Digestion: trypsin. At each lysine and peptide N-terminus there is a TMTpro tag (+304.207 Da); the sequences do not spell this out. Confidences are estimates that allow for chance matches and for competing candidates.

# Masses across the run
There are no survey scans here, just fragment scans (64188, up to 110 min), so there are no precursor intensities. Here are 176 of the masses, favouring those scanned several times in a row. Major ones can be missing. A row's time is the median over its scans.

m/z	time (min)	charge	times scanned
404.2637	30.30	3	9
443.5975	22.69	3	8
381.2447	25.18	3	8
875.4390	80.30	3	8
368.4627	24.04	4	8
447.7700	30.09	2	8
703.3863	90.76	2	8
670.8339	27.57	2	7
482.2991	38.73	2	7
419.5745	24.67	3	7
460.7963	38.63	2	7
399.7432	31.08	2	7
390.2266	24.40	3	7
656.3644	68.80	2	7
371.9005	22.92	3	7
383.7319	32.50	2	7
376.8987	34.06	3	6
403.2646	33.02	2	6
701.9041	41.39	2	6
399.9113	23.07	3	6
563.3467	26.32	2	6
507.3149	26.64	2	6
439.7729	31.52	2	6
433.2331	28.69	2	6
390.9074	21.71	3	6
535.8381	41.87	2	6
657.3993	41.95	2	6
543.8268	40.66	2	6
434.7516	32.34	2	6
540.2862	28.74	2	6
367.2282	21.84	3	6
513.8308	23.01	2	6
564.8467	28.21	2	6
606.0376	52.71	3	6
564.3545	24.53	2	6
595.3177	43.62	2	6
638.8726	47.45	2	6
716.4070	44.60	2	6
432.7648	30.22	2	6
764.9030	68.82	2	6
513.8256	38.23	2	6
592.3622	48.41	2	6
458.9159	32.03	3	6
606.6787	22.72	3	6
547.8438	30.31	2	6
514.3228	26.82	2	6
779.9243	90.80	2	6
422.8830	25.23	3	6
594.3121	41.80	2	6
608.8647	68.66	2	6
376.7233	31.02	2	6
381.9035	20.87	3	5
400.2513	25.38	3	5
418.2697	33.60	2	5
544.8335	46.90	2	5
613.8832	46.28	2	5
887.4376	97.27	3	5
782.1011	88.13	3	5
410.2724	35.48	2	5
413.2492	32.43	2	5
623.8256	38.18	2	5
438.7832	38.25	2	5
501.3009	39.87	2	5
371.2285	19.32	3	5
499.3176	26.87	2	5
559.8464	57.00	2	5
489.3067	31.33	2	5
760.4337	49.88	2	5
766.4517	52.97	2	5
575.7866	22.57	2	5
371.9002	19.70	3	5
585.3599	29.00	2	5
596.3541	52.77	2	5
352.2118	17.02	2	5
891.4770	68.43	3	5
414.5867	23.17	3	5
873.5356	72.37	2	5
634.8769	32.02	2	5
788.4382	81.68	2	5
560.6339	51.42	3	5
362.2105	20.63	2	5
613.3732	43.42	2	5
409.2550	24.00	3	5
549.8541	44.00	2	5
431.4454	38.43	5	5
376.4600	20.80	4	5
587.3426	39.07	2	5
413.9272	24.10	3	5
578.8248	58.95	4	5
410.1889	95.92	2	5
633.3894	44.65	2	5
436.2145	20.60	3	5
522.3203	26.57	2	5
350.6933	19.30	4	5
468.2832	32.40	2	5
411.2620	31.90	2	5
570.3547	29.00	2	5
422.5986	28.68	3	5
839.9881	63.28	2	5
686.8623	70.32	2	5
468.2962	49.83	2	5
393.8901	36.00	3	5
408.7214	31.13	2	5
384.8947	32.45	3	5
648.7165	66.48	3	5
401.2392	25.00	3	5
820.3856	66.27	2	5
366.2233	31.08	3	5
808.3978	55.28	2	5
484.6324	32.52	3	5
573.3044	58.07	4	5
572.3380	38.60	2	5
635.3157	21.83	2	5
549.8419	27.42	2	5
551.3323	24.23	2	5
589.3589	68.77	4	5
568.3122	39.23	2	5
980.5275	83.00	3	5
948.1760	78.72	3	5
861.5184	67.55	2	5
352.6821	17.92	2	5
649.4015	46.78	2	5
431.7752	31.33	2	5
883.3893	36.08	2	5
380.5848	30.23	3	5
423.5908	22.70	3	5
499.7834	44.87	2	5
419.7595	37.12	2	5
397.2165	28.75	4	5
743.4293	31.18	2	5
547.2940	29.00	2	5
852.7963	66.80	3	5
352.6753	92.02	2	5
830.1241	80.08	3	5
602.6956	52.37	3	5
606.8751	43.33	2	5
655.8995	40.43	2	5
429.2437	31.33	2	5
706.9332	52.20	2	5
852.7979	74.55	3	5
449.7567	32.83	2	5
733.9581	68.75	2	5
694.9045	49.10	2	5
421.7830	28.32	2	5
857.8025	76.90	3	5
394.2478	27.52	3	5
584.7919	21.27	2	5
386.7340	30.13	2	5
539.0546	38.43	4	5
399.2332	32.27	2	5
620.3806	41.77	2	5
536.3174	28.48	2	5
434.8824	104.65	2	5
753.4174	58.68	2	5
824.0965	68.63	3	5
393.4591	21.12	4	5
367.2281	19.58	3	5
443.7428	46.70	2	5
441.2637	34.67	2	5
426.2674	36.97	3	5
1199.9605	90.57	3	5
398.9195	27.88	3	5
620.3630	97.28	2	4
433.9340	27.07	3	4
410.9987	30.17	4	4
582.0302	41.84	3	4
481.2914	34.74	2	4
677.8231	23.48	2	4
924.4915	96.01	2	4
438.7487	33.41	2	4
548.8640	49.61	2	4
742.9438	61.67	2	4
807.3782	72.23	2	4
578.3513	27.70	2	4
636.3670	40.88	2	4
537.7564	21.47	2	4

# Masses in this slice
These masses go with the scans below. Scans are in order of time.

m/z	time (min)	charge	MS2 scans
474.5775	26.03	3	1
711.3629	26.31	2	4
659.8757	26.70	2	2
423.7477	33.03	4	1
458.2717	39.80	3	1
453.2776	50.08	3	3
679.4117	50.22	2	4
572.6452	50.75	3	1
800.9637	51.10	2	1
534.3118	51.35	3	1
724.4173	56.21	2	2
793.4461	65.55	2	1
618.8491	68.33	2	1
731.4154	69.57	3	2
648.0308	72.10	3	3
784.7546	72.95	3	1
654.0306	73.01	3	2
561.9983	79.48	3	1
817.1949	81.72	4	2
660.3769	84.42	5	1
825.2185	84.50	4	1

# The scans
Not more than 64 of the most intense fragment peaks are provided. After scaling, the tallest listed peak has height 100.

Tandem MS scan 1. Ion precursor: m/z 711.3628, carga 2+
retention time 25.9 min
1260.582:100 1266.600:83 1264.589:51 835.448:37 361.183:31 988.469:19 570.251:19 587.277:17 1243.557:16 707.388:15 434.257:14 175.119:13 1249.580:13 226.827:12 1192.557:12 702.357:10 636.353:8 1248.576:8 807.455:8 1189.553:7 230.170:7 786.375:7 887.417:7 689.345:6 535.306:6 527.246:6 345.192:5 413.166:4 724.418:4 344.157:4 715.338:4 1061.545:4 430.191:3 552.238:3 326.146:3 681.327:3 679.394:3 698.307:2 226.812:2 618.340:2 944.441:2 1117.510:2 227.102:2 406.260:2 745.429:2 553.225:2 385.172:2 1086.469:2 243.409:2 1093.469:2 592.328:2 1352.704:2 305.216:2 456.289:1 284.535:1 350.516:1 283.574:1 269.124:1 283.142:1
Plausible peptides:
1. ETTAQPEGER	0.99
Peak annotations: 175.12 (y1) | 361.18 (y3) | 587.28 (y5) | 715.34 (y6) | 786.38 (y7) | 887.42 (y8) | 988.47 (y9) | 434.26 (b1) | 535.31 (b2) | 636.35 (b3) | 707.39 (b4) | 835.45 (b5) | 1061.55 (b7) | 344.16 (y3-NH3) | 570.25 (y5-NH3) | 698.31 (y6-NH3) | 618.34 (b3-H2O) | 406.26 (a1) | 679.39 (a4) | 807.46 (a5) | 702.36 (prec-H2O++) | 413.17 (internal PEGE) | 305.22 (cleaved tag)

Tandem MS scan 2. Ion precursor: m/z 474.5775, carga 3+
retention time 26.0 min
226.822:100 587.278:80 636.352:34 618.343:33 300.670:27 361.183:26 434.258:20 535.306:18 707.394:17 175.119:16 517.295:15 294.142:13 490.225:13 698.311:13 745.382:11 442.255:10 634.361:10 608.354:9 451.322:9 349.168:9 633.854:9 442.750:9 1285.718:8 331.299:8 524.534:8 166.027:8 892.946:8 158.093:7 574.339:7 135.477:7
Same neutral mass as scan 1, in a different charge state and at about the same time. The peaks in common include that scan's b1, b2, b3, b4, y1, y3 and y5.
Plausible peptides:
1. ETTAQPEGER	0.99
Peak annotations: 175.12 (y1) | 361.18 (y3) | 490.23 (y4) | 587.28 (y5) | 294.14 (y5++) | 434.26 (b1) | 535.31 (b2) | 636.35 (b3) | 707.39 (b4) | 158.09 (y1-NH3) | 698.31 (y6-NH3) | 349.17 (y6-H2O++) | 517.30 (b2-H2O) | 618.34 (b3-H2O) | 608.35 (a3)

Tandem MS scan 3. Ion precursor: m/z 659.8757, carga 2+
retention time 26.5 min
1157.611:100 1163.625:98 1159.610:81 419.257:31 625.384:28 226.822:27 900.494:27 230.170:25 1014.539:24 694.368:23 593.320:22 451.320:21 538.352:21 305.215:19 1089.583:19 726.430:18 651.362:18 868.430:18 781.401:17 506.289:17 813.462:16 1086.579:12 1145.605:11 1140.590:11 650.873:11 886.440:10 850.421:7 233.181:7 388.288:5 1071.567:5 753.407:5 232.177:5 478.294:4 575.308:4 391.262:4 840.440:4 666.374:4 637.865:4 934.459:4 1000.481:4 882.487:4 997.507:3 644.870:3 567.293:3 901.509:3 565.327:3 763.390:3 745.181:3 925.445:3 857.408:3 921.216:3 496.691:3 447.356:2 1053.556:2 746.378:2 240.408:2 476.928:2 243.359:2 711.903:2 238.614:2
Plausible peptides:
1. NSSTSSK	0.99
Peak annotations: 451.32 (y1) | 538.35 (y2) | 625.38 (y3) | 726.43 (y4) | 813.46 (y5) | 900.49 (y6) | 419.26 (b1) | 506.29 (b2) | 593.32 (b3) | 694.37 (b4) | 781.40 (b5) | 868.43 (b6) | 882.49 (y6-H2O) | 575.31 (b3-H2O) | 763.39 (b5-H2O) | 850.42 (b6-H2O) | 391.26 (a1) | 478.29 (a2) | 565.33 (a3) | 666.37 (a4) | 753.41 (a5) | 840.44 (a6) | 650.87 (prec-H2O++) | 651.36 (prec-NH3++) | 305.22 (cleaved tag)

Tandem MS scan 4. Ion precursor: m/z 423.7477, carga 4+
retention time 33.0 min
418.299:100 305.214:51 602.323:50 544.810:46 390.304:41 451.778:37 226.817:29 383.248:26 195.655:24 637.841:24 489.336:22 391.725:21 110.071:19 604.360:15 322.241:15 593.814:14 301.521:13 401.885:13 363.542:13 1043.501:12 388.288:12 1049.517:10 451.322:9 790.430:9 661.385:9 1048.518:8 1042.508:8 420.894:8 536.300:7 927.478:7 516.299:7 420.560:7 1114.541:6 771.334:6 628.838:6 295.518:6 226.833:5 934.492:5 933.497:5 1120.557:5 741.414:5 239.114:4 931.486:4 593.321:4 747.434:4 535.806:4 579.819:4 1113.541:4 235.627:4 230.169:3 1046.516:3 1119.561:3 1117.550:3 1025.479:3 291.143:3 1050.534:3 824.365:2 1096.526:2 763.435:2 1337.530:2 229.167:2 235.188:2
Plausible peptides:
1. IAN[+0.9840]GEHTGRK	0.99
Peak annotations: 451.32 (y1) | 383.25 (y4++) | 451.78 (y5++) | 301.52 (y5+++) | 516.30 (y6++) | 544.81 (y7++) | 363.54 (y7+++) | 602.32 (y8++) | 401.89 (y8+++) | 637.84 (y9++) | 418.30 (b1) | 489.34 (b2) | 604.36 (b3) | 661.39 (b4) | 790.43 (b5) | 927.48 (b6) | 535.81 (y7-H2O++) | 536.30 (y7-NH3++) | 593.32 (y8-H2O++) | 593.81 (y8-NH3++) | 628.84 (y9-H2O++) | 390.30 (a1) | 239.11 (internal HT) | 110.07 (imm(H)) | 305.21 (cleaved tag)

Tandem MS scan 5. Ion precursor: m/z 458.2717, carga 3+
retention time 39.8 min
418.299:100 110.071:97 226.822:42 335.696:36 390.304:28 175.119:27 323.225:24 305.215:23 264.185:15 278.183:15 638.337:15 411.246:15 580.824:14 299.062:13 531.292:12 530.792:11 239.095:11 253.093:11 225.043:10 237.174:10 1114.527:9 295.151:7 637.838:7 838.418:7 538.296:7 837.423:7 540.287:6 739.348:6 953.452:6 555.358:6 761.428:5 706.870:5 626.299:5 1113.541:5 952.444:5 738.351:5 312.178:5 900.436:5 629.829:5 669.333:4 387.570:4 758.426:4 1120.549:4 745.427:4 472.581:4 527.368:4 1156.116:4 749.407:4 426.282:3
Plausible peptides: no peptide assigned

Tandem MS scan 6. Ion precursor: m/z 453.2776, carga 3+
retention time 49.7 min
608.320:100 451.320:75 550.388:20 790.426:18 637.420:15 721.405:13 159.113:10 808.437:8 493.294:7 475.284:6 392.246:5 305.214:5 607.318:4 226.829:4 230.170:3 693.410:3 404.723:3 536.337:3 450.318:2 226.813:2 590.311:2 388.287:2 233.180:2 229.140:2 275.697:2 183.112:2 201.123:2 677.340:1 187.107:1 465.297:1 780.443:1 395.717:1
Plausible peptides:
1. STDISVK	0.99
Peak annotations: 451.32 (y1) | 550.39 (y2) | 275.70 (y2++) | 637.42 (y3) | 392.25 (b1) | 493.29 (b2) | 608.32 (b3) | 721.41 (b4) | 808.44 (b5) | 475.28 (b2-H2O) | 590.31 (b3-H2O) | 790.43 (b5-H2O) | 465.30 (a2) | 693.41 (a4) | 780.44 (a5) | 159.11 (internal SV-CO) | 183.11 (internal IS-H2O) | 187.11 (internal SV) | 201.12 (internal IS) | 305.21 (cleaved tag)

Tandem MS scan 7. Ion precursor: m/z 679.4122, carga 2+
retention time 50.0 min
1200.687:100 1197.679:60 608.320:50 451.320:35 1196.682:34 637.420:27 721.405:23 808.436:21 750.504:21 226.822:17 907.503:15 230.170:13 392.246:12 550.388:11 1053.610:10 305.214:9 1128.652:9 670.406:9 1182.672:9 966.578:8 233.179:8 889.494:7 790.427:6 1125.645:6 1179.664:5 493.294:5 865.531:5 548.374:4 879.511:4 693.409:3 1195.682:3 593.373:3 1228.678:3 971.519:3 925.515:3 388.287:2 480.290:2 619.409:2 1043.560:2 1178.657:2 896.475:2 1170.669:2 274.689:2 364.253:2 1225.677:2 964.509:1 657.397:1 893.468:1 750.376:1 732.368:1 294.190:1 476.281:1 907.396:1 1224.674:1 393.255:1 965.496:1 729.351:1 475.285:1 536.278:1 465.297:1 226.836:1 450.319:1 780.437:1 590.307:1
The same neutral mass as scan 6, in a different charge state and at about the same time. Recurring here: that scan's b1, b2, b3, b4, b5, y1, y2 and y3.
Plausible peptides:
1. STDISVK	0.99
Peak annotations: 451.32 (y1) | 550.39 (y2) | 637.42 (y3) | 750.50 (y4) | 865.53 (y5) | 966.58 (y6) | 392.25 (b1) | 493.29 (b2) | 608.32 (b3) | 721.41 (b4) | 808.44 (b5) | 907.50 (b6) | 619.41 (y3-H2O) | 475.29 (b2-H2O) | 590.31 (b3-H2O) | 790.43 (b5-H2O) | 889.49 (b6-H2O) | 364.25 (a1) | 465.30 (a2) | 693.41 (a4) | 780.44 (a5) | 879.51 (a6) | 670.41 (prec-H2O++) | 305.21 (cleaved tag)

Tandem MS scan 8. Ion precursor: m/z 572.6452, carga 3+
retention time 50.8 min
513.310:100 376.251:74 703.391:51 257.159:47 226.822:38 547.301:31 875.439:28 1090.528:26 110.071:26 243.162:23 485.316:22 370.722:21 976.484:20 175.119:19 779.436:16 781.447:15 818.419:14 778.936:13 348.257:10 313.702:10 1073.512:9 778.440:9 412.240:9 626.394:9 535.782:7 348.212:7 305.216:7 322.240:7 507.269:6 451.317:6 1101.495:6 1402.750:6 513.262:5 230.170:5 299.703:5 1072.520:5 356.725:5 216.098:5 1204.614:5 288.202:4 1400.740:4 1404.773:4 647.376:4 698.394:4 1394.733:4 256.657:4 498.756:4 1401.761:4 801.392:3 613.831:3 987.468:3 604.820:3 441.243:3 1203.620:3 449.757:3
Plausible peptides:
1. AHINTGDGVGMAIR	0.50
2. AHINTGDGVGMALR	0.50
These differ only by I and L, which have the same mass.
Peak annotations for the first candidate: 175.12 (y1) | 288.20 (y2) | 547.30 (y5) | 703.39 (y7) | 818.42 (y8) | 875.44 (y9) | 976.48 (y10) | 1090.53 (y11) | 1203.62 (y12) | 376.25 (b1) | 513.31 (b2) | 257.16 (b2++) | 626.39 (b3) | 313.70 (b3++) | 370.72 (b4++) | 449.76 (b6++) | 507.27 (b7++) | 535.78 (b8++) | 613.83 (b10++) | 801.39 (y8-NH3) | 1072.52 (y11-H2O) | 1073.51 (y11-NH3) | 412.24 (b5-H2O++) | 441.24 (b6-NH3++) | 498.76 (b7-NH3++) | 604.82 (b10-H2O++) | 348.26 (a1) | 485.32 (a2) | 216.10 (internal NT) | 110.07 (imm(H)) | 305.22 (cleaved tag)

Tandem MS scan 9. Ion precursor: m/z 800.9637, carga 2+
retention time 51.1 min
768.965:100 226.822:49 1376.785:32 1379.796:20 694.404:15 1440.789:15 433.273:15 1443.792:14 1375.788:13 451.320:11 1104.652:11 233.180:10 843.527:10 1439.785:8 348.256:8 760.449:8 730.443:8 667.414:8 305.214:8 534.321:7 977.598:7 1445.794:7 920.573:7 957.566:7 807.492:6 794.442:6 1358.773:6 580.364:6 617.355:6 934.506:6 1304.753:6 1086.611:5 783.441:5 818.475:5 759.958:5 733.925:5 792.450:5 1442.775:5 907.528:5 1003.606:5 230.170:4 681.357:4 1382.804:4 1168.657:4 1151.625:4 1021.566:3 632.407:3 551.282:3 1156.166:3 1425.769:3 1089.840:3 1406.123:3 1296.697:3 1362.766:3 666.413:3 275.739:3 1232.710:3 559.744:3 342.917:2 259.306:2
Plausible peptides:
1. QTM[+15.9949]LINEK	0.99
Peak annotations: 451.32 (y1) | 580.36 (y2) | 694.40 (y3) | 807.49 (y4) | 920.57 (y5) | 1168.66 (y7) | 433.27 (b1) | 534.32 (b2) | 681.36 (b3) | 794.44 (b4) | 907.53 (b5) | 1021.57 (b6) | 1003.61 (y6-CH4SO) | 1104.65 (y7-CH4SO) | 1151.63 (y7-NH3) | 617.36 (b3-CH4SO) | 730.44 (b4-CH4SO) | 843.53 (b5-CH4SO) | 957.57 (b6-CH4SO) | 1086.61 (b7-CH4SO) | 768.97 (prec-CH4SO++) | 792.45 (prec-NH3++) | 305.21 (cleaved tag)

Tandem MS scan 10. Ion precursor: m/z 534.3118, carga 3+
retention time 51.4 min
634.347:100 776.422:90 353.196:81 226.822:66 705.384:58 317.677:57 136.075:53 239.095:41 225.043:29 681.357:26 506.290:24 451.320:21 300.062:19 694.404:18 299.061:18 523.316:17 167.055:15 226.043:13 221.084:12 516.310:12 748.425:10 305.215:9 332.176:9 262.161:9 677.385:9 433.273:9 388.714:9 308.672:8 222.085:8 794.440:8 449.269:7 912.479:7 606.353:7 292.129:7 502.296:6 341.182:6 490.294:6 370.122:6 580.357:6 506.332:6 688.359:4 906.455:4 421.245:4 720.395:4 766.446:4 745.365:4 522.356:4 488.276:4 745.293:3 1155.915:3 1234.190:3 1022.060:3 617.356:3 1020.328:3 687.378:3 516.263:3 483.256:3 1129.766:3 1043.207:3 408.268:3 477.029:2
The same neutral mass as scan 9, at another charge and at about the same time. The peaks in common include scan 9's b1, b3, b4, y1, y2 and y3.
Plausible peptides:
1. QTM[+15.9949]LINEK	0.99
Peak annotations: 451.32 (y1) | 580.36 (y2) | 694.40 (y3) | 433.27 (b1) | 681.36 (b3) | 794.44 (b4) | 677.39 (y3-NH3) | 516.31 (b2-H2O) | 617.36 (b3-CH4SO) | 766.45 (a4) | 305.22 (cleaved tag)

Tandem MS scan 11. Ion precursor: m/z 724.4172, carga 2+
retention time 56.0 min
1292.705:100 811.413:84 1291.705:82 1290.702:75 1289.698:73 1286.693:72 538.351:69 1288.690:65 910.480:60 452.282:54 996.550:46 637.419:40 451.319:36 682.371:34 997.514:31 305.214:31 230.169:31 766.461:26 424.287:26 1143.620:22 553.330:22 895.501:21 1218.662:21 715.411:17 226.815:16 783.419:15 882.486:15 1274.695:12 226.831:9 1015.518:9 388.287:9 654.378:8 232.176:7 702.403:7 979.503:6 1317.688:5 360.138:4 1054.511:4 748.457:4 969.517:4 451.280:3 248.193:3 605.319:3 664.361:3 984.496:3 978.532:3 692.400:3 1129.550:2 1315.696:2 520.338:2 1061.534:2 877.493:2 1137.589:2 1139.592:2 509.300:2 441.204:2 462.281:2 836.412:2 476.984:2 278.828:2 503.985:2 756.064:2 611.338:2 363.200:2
Plausible peptides:
1. FTEEVSK	0.99
Peak annotations: 451.32 (y1) | 538.35 (y2) | 637.42 (y3) | 766.46 (y4) | 895.50 (y5) | 996.55 (y6) | 452.28 (b1) | 553.33 (b2) | 682.37 (b3) | 811.41 (b4) | 910.48 (b5) | 997.51 (b6) | 520.34 (y2-H2O) | 748.46 (y4-H2O) | 877.49 (y5-H2O) | 978.53 (y6-H2O) | 664.36 (b3-H2O) | 979.50 (b6-H2O) | 424.29 (a1) | 654.38 (a3) | 783.42 (a4) | 882.49 (a5) | 969.52 (a6) | 715.41 (prec-H2O++) | 360.14 (internal TEE) | 305.21 (cleaved tag)

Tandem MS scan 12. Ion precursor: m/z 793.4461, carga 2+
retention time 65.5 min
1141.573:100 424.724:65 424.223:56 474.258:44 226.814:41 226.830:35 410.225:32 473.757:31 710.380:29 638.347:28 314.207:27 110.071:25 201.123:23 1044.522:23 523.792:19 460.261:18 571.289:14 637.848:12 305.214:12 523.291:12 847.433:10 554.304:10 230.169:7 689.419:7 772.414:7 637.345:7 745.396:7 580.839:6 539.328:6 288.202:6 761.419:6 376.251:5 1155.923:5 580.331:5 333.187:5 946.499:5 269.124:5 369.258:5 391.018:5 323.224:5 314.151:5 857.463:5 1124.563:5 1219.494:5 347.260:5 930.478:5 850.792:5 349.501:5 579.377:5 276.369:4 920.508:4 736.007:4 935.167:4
Plausible peptides: none found

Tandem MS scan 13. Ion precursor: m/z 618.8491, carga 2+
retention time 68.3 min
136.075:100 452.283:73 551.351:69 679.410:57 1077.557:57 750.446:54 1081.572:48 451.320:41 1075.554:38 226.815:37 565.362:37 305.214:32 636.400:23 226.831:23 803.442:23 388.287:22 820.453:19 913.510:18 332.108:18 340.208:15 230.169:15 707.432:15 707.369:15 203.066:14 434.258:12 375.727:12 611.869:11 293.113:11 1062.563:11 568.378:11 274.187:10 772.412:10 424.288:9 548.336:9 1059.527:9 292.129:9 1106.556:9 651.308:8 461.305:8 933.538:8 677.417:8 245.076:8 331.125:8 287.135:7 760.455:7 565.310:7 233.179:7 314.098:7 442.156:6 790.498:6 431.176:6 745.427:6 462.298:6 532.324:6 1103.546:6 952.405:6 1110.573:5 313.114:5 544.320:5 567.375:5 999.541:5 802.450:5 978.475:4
Plausible peptides:
1. EWSLIER	0.75
Peak annotations: 803.44 (y6) | 434.26 (b1) | 707.37 (b3) | 820.45 (b4) | 933.54 (b5) | 287.14 (y2-NH3) | 802.45 (b4-H2O) | 305.21 (cleaved tag)
Probable second peptide in the scan: FVQAYQSDEVYEAANK/4 at m/z 618.32, with 451.32 (y1) | 551.35 (b2) | 565.36 (y2) | 636.40 (y3) | 679.41 (b3) | 750.45 (b4) | 913.51 (b5) | 999.54 (y6)

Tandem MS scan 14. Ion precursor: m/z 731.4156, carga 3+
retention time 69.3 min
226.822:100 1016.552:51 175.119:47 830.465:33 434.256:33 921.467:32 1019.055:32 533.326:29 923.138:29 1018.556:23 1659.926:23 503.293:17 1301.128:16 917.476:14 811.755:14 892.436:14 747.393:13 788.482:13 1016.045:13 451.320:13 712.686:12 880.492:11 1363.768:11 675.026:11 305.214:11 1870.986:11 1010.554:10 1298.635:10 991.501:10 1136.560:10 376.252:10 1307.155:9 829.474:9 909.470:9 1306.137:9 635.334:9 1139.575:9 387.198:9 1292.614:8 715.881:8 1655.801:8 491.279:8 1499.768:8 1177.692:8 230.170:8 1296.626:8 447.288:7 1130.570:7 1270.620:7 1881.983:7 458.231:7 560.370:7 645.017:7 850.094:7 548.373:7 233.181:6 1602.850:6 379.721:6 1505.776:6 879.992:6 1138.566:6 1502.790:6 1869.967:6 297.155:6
Plausible peptides:
1. EVPQAWLEEAQKR	0.90
Peak annotations: 175.12 (y1) | 1177.69 (y7) | 1363.77 (y8) | 1659.93 (y11) | 830.47 (y11++) | 879.99 (y12++) | 434.26 (b1) | 533.33 (b2) | 829.47 (b5) | 297.16 (internal PQA) | 305.21 (cleaved tag) | 880.49 (y12++ M+1)

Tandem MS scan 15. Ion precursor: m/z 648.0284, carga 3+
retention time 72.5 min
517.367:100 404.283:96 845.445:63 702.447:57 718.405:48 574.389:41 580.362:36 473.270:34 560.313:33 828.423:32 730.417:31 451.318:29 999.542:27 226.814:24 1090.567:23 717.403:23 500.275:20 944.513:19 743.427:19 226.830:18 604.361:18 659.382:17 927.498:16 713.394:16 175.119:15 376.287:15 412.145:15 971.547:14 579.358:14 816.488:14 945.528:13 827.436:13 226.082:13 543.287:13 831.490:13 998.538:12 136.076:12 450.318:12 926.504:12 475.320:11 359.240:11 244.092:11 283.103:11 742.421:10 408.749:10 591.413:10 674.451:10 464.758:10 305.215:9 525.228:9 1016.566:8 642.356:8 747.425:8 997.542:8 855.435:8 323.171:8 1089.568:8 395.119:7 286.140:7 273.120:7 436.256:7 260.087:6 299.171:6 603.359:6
Plausible peptides:
1. VIGQNEAVD[-18.0106]AVSNAIR	0.65
Peak annotations: 175.12 (y1) | 359.24 (y3) | 560.31 (y5) | 659.38 (y6) | 730.42 (y7) | 827.44 (y8) | 926.50 (y9) | 997.54 (y10) | 404.28 (b1) | 517.37 (b2) | 574.39 (b3) | 702.45 (b4) | 816.49 (b5) | 945.53 (b6) | 1016.57 (b7) | 543.29 (y5-NH3) | 713.39 (y7-NH3) | 999.54 (b7-NH3) | 376.29 (a1) | 674.45 (a4) | 642.36 (prec-NH3+++) | 226.08 (internal NE-H2O) | 244.09 (internal NE) | 273.12 (internal SNA) | 299.17 (internal IGQ) | 305.22 (cleaved tag)

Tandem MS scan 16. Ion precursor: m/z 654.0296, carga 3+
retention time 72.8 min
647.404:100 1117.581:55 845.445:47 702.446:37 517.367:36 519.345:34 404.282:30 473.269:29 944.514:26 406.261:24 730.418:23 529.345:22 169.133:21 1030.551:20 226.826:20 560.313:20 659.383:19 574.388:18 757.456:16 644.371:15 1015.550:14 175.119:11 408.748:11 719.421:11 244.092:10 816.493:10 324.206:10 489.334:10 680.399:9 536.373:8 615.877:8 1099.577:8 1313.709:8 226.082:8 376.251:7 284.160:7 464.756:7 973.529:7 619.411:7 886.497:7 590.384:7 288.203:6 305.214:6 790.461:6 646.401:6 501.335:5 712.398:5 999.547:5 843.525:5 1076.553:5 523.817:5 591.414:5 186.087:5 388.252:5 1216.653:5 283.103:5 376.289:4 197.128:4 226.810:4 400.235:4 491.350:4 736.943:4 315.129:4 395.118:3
Plausible peptides:
1. VIGQNEAVDAVSNAIR	0.99
Peak annotations: 175.12 (y1) | 288.20 (y2) | 560.31 (y5) | 659.38 (y6) | 730.42 (y7) | 845.45 (y8) | 944.51 (y9) | 1015.55 (y10) | 404.28 (b1) | 517.37 (b2) | 574.39 (b3) | 702.45 (b4) | 816.49 (b5) | 999.55 (b7-NH3) | 376.29 (a1) | 315.13 (internal NEA) | 305.21 (cleaved tag)
Probable second peptide in the scan: TLQPVSGSEIDLQLR/3 at m/z 654.04, with 519.35 (b2) | 529.35 (y4) | 644.37 (y5) | 647.40 (b3) | 757.46 (y6) | 843.53 (b5) | 886.50 (y7) | 973.53 (y8) | 1030.55 (y9) | 1117.58 (y10) | 1216.65 (y11) | 1313.71 (y12)

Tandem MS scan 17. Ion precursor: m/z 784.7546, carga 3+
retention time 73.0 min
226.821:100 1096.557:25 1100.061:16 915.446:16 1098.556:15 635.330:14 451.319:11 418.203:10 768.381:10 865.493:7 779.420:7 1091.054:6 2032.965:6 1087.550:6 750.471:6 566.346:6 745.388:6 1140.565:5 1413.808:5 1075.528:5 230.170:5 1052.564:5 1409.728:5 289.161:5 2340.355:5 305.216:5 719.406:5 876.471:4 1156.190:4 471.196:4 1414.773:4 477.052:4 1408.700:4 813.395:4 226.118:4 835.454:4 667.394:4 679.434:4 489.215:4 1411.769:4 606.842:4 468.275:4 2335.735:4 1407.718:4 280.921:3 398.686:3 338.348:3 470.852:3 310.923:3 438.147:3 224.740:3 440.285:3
Plausible peptides:
1. GNYEFPQPLHDALDK	0.99
Peak annotations: 451.32 (y1) | 566.35 (y2) | 679.43 (y3) | 750.47 (y4) | 865.49 (y5) | 606.84 (y8++) | 719.41 (y10++) | 768.38 (b4) | 915.45 (b5) | 1140.57 (b7) | 305.22 (cleaved tag)

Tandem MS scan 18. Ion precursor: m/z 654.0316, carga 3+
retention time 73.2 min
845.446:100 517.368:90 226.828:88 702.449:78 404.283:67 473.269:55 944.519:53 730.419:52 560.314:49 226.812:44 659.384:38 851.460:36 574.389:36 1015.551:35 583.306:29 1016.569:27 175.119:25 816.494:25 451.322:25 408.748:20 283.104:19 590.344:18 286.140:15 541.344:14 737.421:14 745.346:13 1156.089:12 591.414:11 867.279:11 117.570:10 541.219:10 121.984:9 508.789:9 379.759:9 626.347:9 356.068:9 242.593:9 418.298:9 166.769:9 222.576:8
Same precursor as scan 16 and at about the same time. The peaks in common include scan 16's b5, y1, y5, y6, y7, y8, y9 and y10.
Plausible peptides:
1. VIGQNEAVDAVSNAIR	0.99
Peak annotations: 175.12 (y1) | 560.31 (y5) | 659.38 (y6) | 730.42 (y7) | 845.45 (y8) | 944.52 (y9) | 1015.55 (y10) | 404.28 (b1) | 517.37 (b2) | 574.39 (b3) | 702.45 (b4) | 816.49 (b5) | 1016.57 (b7) | 286.14 (internal AVD)

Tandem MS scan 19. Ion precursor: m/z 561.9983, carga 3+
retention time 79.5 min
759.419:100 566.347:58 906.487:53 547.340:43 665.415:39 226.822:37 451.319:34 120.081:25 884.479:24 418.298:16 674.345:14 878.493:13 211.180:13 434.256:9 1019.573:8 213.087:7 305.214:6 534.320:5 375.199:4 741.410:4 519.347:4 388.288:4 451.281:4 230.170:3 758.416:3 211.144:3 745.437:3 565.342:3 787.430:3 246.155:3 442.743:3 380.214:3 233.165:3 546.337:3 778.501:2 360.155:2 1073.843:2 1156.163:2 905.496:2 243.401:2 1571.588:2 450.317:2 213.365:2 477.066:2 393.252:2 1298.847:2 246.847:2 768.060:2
Plausible peptides:
1. LEPDFIVDK	0.99
Peak annotations: 451.32 (y1) | 566.35 (y2) | 665.42 (y3) | 778.50 (y4) | 418.30 (b1) | 547.34 (b2) | 759.42 (b4) | 906.49 (b5) | 1019.57 (b6) | 741.41 (b4-H2O) | 519.35 (a2) | 878.49 (a5) | 213.09 (internal PD) | 360.16 (internal PDF) | 120.08 (imm(F)) | 305.21 (cleaved tag)

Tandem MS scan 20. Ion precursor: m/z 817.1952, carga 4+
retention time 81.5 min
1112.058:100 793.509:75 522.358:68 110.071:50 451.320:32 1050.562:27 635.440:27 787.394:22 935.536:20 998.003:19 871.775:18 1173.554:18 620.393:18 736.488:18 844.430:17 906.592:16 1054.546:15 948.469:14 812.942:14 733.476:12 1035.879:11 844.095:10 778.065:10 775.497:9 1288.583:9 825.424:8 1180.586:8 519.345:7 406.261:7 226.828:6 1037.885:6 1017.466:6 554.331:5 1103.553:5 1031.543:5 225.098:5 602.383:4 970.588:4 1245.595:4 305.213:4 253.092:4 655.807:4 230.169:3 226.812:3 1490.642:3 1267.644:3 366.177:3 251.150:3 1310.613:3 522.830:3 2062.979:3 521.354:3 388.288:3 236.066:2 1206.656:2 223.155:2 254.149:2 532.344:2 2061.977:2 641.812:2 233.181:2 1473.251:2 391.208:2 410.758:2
Plausible peptides:
1. TLTISDN[+0.9840]GVGMTRDEVIDHLGTIAK	0.99
Peak annotations: 451.32 (y1) | 522.36 (y2) | 635.44 (y3) | 736.49 (y4) | 793.51 (y5) | 906.59 (y6) | 406.26 (b1) | 519.35 (b2) | 620.39 (b3) | 733.48 (b4) | 935.54 (b6) | 1050.56 (b7) | 1206.66 (b9) | 948.47 (b15++) | 998.00 (b16++) | 1054.55 (b17++) | 1112.06 (b18++) | 1180.59 (b19++) | 787.39 (b19+++) | 844.10 (b21+++) | 775.50 (y5-H2O) | 602.38 (b3-H2O) | 1103.55 (b18-NH3++) | 812.94 (prec-NH3++++) | 223.16 (internal HL-CO) | 225.10 (internal DH-CO) | 251.15 (internal HL) | 253.09 (internal DH) | 366.18 (internal IDH) | 110.07 (imm(H)) | 305.21 (cleaved tag) | 844.43 (b21+++ M+1)

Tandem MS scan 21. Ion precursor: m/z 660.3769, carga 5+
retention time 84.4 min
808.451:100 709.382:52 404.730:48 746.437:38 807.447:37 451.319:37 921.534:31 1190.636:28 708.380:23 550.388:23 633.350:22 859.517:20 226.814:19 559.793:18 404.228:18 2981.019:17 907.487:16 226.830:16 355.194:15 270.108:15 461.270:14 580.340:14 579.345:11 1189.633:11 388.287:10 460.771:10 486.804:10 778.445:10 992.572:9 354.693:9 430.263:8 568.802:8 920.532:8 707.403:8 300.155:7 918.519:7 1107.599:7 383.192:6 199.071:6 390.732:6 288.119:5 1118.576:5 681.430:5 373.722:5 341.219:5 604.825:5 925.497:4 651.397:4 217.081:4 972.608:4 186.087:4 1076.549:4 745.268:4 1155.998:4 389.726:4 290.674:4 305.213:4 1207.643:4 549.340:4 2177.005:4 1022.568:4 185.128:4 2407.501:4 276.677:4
Plausible peptides:
1. AEGALLINAVGVDDVKQADEMVK	0.90
Peak annotations: 451.32 (y1) | 550.39 (y2) | 681.43 (y3) | 341.22 (y3++) | 925.50 (y5) | 633.35 (b4) | 746.44 (b5) | 859.52 (b6) | 972.61 (b7) | 907.49 (y5-H2O) | 305.21 (cleaved tag)

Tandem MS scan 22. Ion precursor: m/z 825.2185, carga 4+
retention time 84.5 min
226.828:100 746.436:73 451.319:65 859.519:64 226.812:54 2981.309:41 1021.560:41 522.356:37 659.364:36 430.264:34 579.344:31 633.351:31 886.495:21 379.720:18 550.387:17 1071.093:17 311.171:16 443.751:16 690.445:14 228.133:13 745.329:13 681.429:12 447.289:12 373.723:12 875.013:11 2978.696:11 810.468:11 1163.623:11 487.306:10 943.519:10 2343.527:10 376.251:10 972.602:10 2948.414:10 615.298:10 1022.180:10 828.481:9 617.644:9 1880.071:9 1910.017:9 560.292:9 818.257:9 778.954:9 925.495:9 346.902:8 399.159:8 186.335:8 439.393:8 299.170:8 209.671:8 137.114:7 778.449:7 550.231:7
Same neutral mass as scan 21, at another charge and at about the same time. Recurring here: scan 21's b4, b5, b6, b7, y1, y2, y3 and y5.
Plausible peptides:
1. AEGALLINAVGVDDVKQADEMVK	0.99
Peak annotations: 451.32 (y1) | 550.39 (y2) | 681.43 (y3) | 810.47 (y4) | 925.50 (y5) | 778.95 (y8++) | 828.48 (y9++) | 943.52 (y11++) | 1021.56 (y13++) | 1071.09 (y14++) | 1163.62 (y16++) | 376.25 (b1) | 633.35 (b4) | 746.44 (b5) | 859.52 (b6) | 972.60 (b7) | 228.13 (internal AVG) | 299.17 (internal INA)

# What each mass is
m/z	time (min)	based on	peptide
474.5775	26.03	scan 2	ETTAQPEGER
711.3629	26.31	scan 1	ETTAQPEGER
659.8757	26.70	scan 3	NSSTSSK
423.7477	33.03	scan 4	IAN[+0.9840]GEHTGRK
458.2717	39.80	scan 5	unknown
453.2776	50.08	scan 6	STDISVK
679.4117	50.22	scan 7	STDISVK
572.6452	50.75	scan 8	AHINTGDGVGMAIR (I or L uncertain)
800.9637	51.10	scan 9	QTM[+15.9949]LINEK
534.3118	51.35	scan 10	QTM[+15.9949]LINEK
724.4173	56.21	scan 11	FTEEVSK
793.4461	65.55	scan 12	unknown
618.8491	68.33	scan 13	EWSLIER (uncertain)
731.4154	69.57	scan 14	EVPQAWLEEAQKR
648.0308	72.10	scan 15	VIGQNEAVD[-18.0106]AVSNAIR (uncertain)
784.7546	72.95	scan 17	GNYEFPQPLHDALDK
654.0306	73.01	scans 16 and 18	VIGQNEAVDAVSNAIR
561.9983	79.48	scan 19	LEPDFIVDK
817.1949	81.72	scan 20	TLTISDN[+0.9840]GVGMTRDEVIDHLGTIAK
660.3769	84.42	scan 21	AEGALLINAVGVDDVKQADEMVK
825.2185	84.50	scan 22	AEGALLINAVGVDDVKQADEMVK